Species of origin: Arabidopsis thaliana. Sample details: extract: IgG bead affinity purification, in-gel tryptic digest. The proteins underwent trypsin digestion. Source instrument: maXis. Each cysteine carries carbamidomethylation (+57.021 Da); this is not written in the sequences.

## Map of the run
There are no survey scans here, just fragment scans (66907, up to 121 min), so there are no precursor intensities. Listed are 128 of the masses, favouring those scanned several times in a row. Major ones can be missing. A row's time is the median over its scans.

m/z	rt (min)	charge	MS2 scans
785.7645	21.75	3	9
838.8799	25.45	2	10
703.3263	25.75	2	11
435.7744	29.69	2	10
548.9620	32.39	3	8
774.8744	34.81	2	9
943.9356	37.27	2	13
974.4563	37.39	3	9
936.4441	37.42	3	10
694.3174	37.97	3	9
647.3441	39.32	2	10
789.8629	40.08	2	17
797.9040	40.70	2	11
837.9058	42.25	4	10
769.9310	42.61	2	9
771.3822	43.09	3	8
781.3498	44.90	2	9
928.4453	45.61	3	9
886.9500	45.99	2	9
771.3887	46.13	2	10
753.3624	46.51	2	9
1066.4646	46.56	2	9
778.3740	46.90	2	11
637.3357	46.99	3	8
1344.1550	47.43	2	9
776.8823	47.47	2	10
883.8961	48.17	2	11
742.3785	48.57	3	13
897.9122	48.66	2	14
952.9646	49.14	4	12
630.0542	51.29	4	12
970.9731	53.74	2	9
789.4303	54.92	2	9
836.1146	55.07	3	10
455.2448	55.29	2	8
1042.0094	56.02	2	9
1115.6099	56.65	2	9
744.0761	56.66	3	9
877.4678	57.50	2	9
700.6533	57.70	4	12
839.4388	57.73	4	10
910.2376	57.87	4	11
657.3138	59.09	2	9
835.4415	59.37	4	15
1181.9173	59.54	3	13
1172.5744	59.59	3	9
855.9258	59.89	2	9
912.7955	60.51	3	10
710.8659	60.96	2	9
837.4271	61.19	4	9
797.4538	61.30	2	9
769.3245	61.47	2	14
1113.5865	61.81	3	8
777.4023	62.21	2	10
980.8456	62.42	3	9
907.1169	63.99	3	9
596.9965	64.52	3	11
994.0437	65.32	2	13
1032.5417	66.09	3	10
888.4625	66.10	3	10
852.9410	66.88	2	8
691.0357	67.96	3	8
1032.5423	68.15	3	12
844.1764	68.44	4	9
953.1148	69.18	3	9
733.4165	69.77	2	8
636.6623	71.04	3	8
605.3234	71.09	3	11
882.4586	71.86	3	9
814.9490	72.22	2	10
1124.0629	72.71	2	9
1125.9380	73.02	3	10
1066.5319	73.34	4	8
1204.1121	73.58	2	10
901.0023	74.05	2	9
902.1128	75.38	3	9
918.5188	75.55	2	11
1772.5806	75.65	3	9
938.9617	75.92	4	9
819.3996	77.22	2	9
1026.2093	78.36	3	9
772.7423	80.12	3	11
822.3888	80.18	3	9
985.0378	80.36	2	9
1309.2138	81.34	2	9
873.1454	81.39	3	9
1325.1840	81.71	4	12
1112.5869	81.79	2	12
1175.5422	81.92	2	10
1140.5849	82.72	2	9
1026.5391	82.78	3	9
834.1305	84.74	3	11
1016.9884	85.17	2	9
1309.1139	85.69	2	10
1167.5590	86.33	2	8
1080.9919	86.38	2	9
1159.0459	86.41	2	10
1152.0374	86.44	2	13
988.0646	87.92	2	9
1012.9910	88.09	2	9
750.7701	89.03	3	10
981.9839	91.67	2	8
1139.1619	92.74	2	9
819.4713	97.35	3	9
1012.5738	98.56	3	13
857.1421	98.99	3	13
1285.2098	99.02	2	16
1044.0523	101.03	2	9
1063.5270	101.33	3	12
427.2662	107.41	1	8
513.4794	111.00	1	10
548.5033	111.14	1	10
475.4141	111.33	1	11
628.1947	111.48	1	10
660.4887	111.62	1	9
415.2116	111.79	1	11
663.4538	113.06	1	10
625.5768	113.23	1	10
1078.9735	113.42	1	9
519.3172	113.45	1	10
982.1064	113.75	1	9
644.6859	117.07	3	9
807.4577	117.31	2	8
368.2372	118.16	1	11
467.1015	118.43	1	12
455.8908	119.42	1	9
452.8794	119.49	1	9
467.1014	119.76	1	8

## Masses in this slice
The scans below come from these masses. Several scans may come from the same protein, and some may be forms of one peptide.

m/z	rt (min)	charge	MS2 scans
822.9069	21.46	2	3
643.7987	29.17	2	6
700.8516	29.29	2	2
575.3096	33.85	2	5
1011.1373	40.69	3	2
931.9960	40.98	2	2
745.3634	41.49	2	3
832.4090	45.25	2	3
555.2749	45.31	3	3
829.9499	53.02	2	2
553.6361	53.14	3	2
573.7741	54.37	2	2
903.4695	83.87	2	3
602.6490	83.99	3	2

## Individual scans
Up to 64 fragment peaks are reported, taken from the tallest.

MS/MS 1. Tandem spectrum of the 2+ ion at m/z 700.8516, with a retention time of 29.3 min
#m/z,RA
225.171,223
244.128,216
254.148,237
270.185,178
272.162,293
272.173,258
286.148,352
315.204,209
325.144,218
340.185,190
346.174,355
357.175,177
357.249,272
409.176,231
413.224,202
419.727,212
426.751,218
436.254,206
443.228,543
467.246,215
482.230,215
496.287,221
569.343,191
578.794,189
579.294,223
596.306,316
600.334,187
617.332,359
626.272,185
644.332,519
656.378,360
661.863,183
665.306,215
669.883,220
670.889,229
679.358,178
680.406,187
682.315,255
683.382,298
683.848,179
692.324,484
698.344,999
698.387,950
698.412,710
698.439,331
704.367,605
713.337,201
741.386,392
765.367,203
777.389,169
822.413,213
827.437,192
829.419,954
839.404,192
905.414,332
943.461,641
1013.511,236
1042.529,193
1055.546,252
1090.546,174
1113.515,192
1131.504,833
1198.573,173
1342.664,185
Best match: RIPEYYPYGSR
Match confidence: 0.90
Fragment annotation: y4 = 482.230, b4 = 496.287, y5 = 579.294, b6 = 822.413, y7 = 905.414, y9-H2O = 1113.515, y9 = 1131.504
Likely co-fragmented peptide: DLQVNPSPSAQSR (2+), giving b3 = 357.175, y8 = 829.419, y9 = 943.461, y10 = 1042.529

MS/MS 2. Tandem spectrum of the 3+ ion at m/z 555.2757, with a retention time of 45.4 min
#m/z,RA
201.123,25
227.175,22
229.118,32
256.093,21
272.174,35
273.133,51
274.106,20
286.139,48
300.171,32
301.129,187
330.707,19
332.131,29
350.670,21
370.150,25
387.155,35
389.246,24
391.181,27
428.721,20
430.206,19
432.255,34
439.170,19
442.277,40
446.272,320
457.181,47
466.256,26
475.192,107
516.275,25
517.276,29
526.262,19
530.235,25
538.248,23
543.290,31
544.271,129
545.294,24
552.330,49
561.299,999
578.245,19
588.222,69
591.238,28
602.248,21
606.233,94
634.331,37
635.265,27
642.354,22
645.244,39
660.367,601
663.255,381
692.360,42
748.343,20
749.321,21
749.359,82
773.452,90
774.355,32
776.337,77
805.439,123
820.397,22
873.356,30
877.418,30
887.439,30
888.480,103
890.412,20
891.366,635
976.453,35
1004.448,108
Best match: HYSSMGLDLVN(+0.98)GTIR
Match confidence: 0.99
Fragment annotation: internal LD-CO = 201.123, internal LD = 229.118, a2 = 273.133, internal GLD = 286.139, b2 = 301.129, b6²⁺ = 332.131, b3-H2O = 370.150, y3 = 389.246, y4 = 446.272, b4-H2O = 457.181, b4 = 475.192, y5-H2O = 543.290, y5-NH3 = 544.271, y5 = 561.299, b5-H2O = 588.222, b5 = 606.233, y6-H2O = 642.354, b6-H2O = 645.244, y6 = 660.367, b6 = 663.255, a7 = 748.343, y7 = 773.452, b7 = 776.337, b8-H2O = 873.356, y8 = 888.480, b8 = 891.366, a9 = 976.453, b9 = 1004.448

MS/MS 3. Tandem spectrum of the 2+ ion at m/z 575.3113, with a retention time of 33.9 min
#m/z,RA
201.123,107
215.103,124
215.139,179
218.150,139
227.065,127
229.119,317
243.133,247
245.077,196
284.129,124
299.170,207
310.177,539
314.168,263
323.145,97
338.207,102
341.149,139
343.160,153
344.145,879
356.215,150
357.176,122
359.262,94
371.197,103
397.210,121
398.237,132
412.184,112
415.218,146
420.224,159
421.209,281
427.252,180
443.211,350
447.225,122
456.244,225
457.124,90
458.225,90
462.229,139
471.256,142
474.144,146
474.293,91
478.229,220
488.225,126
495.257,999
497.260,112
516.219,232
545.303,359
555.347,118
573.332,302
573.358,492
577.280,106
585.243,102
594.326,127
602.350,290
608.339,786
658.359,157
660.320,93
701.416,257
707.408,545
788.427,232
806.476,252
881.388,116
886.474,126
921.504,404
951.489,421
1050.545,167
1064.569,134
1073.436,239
Best match: VEDVVIGQYK
Match confidence: 0.99
Fragment annotation: a2 = 201.123, internal DV = 215.103, internal ED-H2O = 227.065, b2 = 229.119, internal ED = 245.077, internal IGQ = 299.170, y2 = 310.177, internal DVV = 314.168, b3 = 344.145, internal VIGQ = 398.237, a4 = 415.218, y3-H2O = 420.224, y3-NH3 = 421.209, internal DVVI = 427.252, b4 = 443.211, y4-NH3 = 478.229, y4 = 495.257, y5 = 608.339, y6 = 707.408, y7 = 806.476, y8 = 921.504, y9 = 1050.545

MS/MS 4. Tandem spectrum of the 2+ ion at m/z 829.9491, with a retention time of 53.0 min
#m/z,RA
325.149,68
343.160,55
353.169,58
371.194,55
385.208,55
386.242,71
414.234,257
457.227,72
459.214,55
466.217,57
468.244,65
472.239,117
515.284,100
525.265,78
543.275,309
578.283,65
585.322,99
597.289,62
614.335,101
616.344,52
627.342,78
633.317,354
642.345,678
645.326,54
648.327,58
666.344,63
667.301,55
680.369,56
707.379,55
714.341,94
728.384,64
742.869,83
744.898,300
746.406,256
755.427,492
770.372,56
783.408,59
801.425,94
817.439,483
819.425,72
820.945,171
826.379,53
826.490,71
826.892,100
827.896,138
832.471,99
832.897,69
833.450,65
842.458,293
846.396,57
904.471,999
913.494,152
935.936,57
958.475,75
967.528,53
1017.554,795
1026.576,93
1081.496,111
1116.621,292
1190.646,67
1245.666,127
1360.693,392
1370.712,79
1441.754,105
Best match: GLKDEVLSALSQEAAK
Match confidence: 0.99
Fragment annotation: a4 = 386.242, b4 = 414.234, internal DEVL = 457.227, internal KDEV = 472.239, a5 = 515.284, b5-H2O = 525.265, b5 = 543.275, y12-H2O²⁺ = 614.335, y6 = 633.317, b6 = 642.345, y7-H2O = 728.384, y14²⁺ = 744.898, y7 = 746.406, b7 = 755.427, y8 = 817.439, prec-H2O²⁺ = 820.945, b8 = 842.458, y9 = 904.471, b9 = 913.494, y10 = 1017.554, b10 = 1026.576, y11 = 1116.621, y12 = 1245.666, y13 = 1360.693, b13 = 1370.712, b14 = 1441.754

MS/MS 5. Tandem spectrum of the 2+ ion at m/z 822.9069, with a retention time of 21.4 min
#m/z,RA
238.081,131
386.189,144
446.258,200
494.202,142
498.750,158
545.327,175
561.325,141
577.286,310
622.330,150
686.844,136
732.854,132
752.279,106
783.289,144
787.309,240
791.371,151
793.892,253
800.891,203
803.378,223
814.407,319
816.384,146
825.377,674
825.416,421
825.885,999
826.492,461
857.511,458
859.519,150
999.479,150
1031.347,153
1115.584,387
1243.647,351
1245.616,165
Best match: AGSGEGAEEPSKVEGLK
Match confidence: 0.90
Fragment annotation: y4 = 446.258, y5 = 545.327, y12²⁺ = 622.330, y13²⁺ = 686.844, prec-NH3²⁺ = 814.407, y8 = 857.511, y10 = 1115.584, y12 = 1243.647

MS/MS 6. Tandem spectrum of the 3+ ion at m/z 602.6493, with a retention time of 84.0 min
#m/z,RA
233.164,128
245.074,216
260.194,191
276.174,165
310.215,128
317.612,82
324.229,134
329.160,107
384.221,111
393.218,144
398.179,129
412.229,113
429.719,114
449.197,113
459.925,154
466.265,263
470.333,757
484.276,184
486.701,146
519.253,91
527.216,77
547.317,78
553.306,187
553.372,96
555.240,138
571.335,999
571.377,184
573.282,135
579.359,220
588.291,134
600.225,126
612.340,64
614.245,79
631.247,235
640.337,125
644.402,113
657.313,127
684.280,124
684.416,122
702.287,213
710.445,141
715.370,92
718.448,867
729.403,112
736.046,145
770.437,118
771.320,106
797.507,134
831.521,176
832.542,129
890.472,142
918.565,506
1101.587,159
Best match: SDELDAAWSLFTPLLK
Match confidence: 0.99
Fragment annotation: y2 = 260.194, internal AAW = 329.160, y4 = 470.333, y5-H2O = 553.372, y5 = 571.377, b6 = 631.247, b7-H2O = 684.280, b7 = 702.287, y6 = 718.448, y13-NH3²⁺ = 729.403, y7 = 831.521, y8 = 918.565

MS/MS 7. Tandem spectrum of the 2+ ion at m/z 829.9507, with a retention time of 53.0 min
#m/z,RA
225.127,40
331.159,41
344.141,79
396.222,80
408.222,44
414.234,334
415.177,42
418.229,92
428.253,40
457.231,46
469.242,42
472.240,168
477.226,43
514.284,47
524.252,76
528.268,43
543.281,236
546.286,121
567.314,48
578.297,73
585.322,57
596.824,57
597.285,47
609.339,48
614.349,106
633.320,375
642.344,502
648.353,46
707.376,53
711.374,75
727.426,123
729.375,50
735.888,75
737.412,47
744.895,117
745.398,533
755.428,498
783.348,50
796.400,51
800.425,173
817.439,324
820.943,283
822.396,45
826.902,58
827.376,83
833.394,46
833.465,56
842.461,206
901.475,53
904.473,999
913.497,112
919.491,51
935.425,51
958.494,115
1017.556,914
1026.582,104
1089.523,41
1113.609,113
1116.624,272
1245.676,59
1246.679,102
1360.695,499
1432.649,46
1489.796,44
The same precursor as scan 4 and at about the same time. Recurring here: that scan's y6, y8, y9, y10, y11, y12, y13 and y14²⁺.
Best match: GLKDEVLSALSQEAAK
Match confidence: 0.99
Fragment annotation: b4-H2O = 396.222, b4 = 414.234, y4 = 418.229, internal DEVL = 457.231, internal KDEV = 472.240, b5 = 543.281, y5 = 546.286, a6 = 614.349, y6 = 633.320, b6 = 642.344, y7-NH3 = 729.375, y14-H2O²⁺ = 735.888, b7-H2O = 737.412, y14²⁺ = 744.895, b7 = 755.428, y8 = 817.439, prec-H2O²⁺ = 820.943, b8 = 842.461, y9 = 904.473, b9 = 913.497, y10 = 1017.556, b10 = 1026.582, b11 = 1113.609, y11 = 1116.624, y12 = 1245.676, y13 = 1360.695

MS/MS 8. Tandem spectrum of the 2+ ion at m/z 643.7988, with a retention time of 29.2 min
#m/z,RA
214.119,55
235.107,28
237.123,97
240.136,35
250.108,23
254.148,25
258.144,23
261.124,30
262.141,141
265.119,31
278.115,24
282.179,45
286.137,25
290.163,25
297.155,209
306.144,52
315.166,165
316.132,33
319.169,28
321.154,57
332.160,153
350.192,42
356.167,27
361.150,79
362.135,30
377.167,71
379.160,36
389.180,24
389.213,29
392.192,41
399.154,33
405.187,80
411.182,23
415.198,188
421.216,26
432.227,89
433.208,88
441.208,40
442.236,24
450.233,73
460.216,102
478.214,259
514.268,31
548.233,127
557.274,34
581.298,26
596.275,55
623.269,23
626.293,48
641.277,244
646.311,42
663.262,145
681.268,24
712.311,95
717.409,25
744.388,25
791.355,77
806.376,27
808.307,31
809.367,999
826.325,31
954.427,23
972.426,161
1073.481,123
Best match: GGVTYPAYTDDK
Match confidence: 0.99
Fragment annotation: b3 = 214.119, internal AY = 235.107, internal TY-CO = 237.123, internal GVT-H2O = 240.136, internal GVT = 258.144, internal YP = 261.124, y2 = 262.141, internal TY = 265.119, b4-H2O = 297.155, b4 = 315.166, internal YPA = 332.160, y3 = 377.167, y7²⁺ = 405.187, internal TYPA = 433.208, b5-H2O = 460.216, y4 = 478.214, internal PAYTD = 548.233, b6-H2O = 557.274, y5-H2O = 623.269, y5 = 641.277, b7 = 646.311, internal PAYTDD = 663.262, y6 = 712.311, y7-H2O = 791.355, y8-H2O = 954.427, y8 = 972.426, y9 = 1073.481

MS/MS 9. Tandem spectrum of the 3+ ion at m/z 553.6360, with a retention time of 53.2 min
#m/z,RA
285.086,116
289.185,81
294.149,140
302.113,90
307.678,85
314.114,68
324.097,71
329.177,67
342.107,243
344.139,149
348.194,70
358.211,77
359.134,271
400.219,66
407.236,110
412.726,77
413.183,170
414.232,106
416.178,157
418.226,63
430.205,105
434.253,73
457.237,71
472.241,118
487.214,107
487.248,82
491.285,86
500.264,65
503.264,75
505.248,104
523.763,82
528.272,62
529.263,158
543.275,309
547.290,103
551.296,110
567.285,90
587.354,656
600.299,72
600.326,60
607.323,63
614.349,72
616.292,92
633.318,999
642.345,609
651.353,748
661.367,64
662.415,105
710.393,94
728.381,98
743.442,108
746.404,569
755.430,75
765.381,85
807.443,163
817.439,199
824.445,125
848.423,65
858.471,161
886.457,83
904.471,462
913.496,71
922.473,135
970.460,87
The same neutral mass as scan 7, in a different charge state and at about the same time. The peaks in common include scan 7's b5, b6, b7, b9, y4, y6, y8 and y9.
Best match: GLKDEVLSALSQEAAK
Match confidence: 0.99
Fragment annotation: y3 = 289.185, y4-H2O = 400.219, b8-H2O²⁺ = 412.726, b4 = 414.232, internal SQEA = 416.178, y4 = 418.226, internal KDEV = 472.241, y5-H2O = 528.272, y5-NH3 = 529.263, b5 = 543.275, a6 = 614.349, y6-NH3 = 616.292, y6 = 633.318, b6 = 642.345, y7 = 746.404, b7 = 755.430, y8 = 817.439, b8-H2O = 824.445, y9-H2O = 886.457, y9 = 904.471, b9 = 913.496

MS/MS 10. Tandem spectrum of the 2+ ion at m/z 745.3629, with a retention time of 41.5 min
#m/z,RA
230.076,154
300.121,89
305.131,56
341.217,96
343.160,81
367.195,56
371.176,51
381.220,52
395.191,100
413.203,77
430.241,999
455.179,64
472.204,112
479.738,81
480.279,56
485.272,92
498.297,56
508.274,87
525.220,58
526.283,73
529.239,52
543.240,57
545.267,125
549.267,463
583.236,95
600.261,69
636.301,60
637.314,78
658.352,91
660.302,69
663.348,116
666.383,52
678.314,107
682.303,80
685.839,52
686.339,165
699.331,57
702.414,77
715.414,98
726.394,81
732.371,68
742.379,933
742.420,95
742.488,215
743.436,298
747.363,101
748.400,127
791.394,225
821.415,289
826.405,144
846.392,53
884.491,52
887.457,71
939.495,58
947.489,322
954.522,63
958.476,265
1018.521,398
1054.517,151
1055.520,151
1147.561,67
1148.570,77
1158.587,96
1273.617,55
Best match: NN(+0.98)LEAGVIEPAM(+15.99)SK
Match confidence: 0.85
Alternative assignments: N(+0.98)NLEAGVIEPAM(+15.99)SK [0.15]
Positional isomers that this scan does not fully resolve.
Fragment annotation (best match): b2 = 230.076, internal AGVI = 341.217, b3 = 343.160, b4-NH3 = 455.179, b4 = 472.204, y5-CH4SO = 485.272, b5 = 543.240, y5 = 549.267, b6-NH3 = 583.236, b6 = 600.261, y6-H2O = 660.302, y6 = 678.314, b7-NH3 = 682.303, b7 = 699.331, y7 = 791.394, y9 = 947.489, y10-CH4SO = 954.522, y10 = 1018.521, y11 = 1147.561, y11 M+1 = 1148.570

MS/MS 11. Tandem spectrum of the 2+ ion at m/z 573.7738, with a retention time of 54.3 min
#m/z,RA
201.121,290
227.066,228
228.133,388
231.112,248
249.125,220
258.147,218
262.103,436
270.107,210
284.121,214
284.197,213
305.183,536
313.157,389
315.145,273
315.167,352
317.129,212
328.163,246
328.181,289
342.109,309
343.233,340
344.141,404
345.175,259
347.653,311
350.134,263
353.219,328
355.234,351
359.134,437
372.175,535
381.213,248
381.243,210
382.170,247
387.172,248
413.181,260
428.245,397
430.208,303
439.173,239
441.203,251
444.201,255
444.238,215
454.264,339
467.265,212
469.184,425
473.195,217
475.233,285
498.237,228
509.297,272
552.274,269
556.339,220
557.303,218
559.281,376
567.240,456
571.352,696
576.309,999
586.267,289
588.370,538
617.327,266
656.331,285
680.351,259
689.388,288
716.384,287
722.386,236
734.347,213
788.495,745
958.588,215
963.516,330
Best match: VQWGDVSIDQ
Match confidence: 0.90
Fragment annotation: b2 = 228.133, y2 = 262.103, y4-H2O = 444.201, b5 = 586.267

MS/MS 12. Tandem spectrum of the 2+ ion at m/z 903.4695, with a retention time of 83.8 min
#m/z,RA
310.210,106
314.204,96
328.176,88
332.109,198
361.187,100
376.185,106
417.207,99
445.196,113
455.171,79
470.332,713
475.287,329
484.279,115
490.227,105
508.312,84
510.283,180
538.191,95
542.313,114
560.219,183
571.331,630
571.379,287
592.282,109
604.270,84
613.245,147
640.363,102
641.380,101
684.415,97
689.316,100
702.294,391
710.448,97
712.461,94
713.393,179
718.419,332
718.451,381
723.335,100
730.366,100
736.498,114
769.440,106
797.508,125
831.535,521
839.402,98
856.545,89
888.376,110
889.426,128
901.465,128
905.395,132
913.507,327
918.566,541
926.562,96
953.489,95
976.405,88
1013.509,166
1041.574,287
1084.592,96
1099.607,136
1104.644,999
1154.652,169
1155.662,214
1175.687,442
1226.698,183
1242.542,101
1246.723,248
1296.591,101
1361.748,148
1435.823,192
The same neutral mass as scan 6, in a different charge state and at about the same time. The peaks in common include that scan's b7, y4, y5, y6, y7 and y8.
Best match: SDELDAAWSLFTPLLK
Match confidence: 0.99
Fragment annotation: b3 = 332.109, b4 = 445.196, y4 = 470.332, b5 = 560.219, y5 = 571.379, b6-H2O = 613.245, b7 = 702.294, y6 = 718.451, y7 = 831.535, b8 = 888.376, y8 = 918.566, y9 = 1104.644, y10 = 1175.687, y11 = 1246.723, y12 = 1361.748

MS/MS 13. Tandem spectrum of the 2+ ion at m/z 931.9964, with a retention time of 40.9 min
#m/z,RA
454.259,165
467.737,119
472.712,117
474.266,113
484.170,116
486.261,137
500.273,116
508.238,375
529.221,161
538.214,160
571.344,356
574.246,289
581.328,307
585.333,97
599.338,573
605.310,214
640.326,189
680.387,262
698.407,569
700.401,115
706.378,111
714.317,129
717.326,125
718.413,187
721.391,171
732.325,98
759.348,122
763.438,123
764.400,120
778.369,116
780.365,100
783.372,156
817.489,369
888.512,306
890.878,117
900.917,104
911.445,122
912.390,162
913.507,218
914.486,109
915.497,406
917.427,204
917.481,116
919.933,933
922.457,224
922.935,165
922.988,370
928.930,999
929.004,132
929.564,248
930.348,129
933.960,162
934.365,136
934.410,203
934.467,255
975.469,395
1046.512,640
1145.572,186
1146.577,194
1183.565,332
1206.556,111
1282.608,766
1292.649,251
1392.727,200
Best match: KTEIVFVAPTGEEISSR
Match confidence: 0.90
Fragment annotation: b4-H2O = 454.259, b5 = 571.344, b6-H2O = 700.401, b6 = 718.413, y7-H2O = 759.348, b7 = 817.489, b8 = 888.512, prec-H2O²⁺ = 922.988, y9 = 975.469, y10 = 1046.512, y11 = 1145.572, y11 M+1 = 1146.577, y12 = 1292.649

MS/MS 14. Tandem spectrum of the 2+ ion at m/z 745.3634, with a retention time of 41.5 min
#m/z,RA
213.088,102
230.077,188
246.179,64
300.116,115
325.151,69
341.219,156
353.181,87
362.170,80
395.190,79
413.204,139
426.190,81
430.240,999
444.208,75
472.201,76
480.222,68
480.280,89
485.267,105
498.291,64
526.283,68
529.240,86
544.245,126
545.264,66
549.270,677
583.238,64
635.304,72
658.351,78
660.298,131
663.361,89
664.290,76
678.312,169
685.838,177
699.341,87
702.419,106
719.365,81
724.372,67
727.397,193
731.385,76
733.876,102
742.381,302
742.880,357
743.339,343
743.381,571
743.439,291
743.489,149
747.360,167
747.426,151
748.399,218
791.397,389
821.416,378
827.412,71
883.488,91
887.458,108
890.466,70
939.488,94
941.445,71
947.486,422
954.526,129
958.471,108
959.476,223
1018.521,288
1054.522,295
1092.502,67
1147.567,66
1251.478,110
Same precursor as scan 10 and at about the same time. Recurring here: scan 10's b2, b4, y5, y6, y7, y9, y10 and y11.
Best match: NN(+0.98)LEAGVIEPAM(+15.99)SK
Match confidence: 0.80
Alternative assignments: N(+0.98)NLEAGVIEPAM(+15.99)SK [0.15]
Positional isomers that this scan does not fully resolve.
Fragment annotation (best match): b2 = 230.077, b3-H2O = 325.151, internal AGVI = 341.219, a4 = 444.208, b4 = 472.201, y5 = 549.270, b6-NH3 = 583.238, y6-H2O = 660.298, y6 = 678.312, y7-CH4SO = 727.397, y7 = 791.397, y9-CH4SO = 883.488, y8 = 890.466, y9 = 947.486, y10-CH4SO = 954.526, y10 = 1018.521, y11 = 1147.567

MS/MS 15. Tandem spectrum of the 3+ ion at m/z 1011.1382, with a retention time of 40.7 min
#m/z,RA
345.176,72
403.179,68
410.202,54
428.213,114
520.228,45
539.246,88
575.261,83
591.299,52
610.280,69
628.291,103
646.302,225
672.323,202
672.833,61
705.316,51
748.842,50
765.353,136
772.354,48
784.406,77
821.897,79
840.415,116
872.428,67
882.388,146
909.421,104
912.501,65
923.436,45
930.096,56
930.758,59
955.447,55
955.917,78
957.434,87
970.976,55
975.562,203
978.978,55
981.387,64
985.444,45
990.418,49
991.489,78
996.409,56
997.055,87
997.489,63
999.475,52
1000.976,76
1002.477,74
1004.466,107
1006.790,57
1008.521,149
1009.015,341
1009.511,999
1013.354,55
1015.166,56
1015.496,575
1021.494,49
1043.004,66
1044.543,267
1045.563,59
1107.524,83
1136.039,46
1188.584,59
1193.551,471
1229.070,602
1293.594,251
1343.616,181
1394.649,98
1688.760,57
Best match: GSVTTEAN(+0.98)GEQNVTLGEPNLDADAEADKGK
Match confidence: 0.90
Fragment annotation: b4 = 345.176, internal TTEA = 403.179, b5-H2O = 428.213, b6 = 575.261, b7-H2O = 628.291, b7 = 646.302, y13²⁺ = 672.323, y15²⁺ = 765.353, y16²⁺ = 821.897, y17²⁺ = 872.428, y27³⁺ = 930.096, y19²⁺ = 978.978, y20²⁺ = 1043.004, y21²⁺ = 1107.524, y22²⁺ = 1136.039, y23²⁺ = 1193.551, y24²⁺ = 1229.070, y25²⁺ = 1293.594, y27²⁺ = 1394.649, b17 = 1688.760

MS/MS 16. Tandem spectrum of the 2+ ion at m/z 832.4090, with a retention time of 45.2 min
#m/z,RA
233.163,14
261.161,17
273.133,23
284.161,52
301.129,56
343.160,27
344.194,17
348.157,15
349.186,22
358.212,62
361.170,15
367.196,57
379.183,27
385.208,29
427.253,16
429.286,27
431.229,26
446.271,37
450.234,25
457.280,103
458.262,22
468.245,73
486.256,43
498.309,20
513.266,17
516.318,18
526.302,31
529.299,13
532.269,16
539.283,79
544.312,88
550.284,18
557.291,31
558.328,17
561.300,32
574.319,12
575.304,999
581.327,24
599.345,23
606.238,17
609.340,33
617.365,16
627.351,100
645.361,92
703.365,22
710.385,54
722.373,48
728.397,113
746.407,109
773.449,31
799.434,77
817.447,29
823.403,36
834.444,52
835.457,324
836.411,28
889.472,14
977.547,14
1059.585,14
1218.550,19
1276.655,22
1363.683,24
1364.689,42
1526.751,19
Same neutral mass as scan 2, at another charge and at about the same time. Recurring here: scan 2's b2, b5, y4, y5 and y7.
Best match: HYSSMGLDLVN(+0.98)GTIR
Match confidence: 0.85
Fragment annotation: a2 = 273.133, b2 = 301.129, y4 = 446.271, y5 = 561.300, b5 = 606.238, y7 = 773.449, prec-H2O²⁺ = 823.403, b11 = 1218.550, y12 = 1276.655, y13 = 1363.683, y14 = 1526.751

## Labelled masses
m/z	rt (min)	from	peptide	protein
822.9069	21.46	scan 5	AGSGEGAEEPSKVEGLK	MBD10
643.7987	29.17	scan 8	GGVTYPAYTDDK	G6PD2
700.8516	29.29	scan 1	RIPEYYPYGSR	G6PD2
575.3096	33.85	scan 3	VEDVVIGQYK	G6PD2
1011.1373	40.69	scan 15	GSVTTEAN(+0.98)GEQNVTLGEPNLDADAEADKGK	MBD10
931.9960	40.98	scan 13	KTEIVFVAPTGEEISSR	MBD10
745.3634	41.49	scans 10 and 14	NN(+0.98)LEAGVIEPAM(+15.99)SK (site uncertain)	CCT1
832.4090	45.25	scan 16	HYSSMGLDLVN(+0.98)GTIR	CCT1
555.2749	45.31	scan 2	HYSSMGLDLVN(+0.98)GTIR	CCT1
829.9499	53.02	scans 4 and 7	GLKDEVLSALSQEAAK	G6PD2
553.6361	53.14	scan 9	GLKDEVLSALSQEAAK	G6PD2
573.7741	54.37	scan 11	VQWGDVSIDQ	G6PD2
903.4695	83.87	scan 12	SDELDAAWSLFTPLLK	G6PD2
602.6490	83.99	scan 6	SDELDAAWSLFTPLLK	G6PD2

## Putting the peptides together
- Scans 1, 3, 4, 6, 7, 8, 9, 11 and 12: 6 peptides of Glucose-6-phosphate 1-dehydrogenase 2, chloroplastic (G6PD2, Q9FY99). These scans cover residues 82-97, 382-391, 396-407, 541-556, 563-573 and 587-596 of its 596 residues.
- Scans 2, 10, 14 and 16: 2 peptides of T-complex protein 1 subunit alpha (CCT1, P28769). These scans cover residues 485-513 of its 545 residues.
- Scans 5, 13 and 15: 3 peptides of Methyl-CpG-binding domain-containing protein 10 (MBD10, Q9XI36). These scans cover residues 32-48, 226-242 and 271-300 of its 384 residues.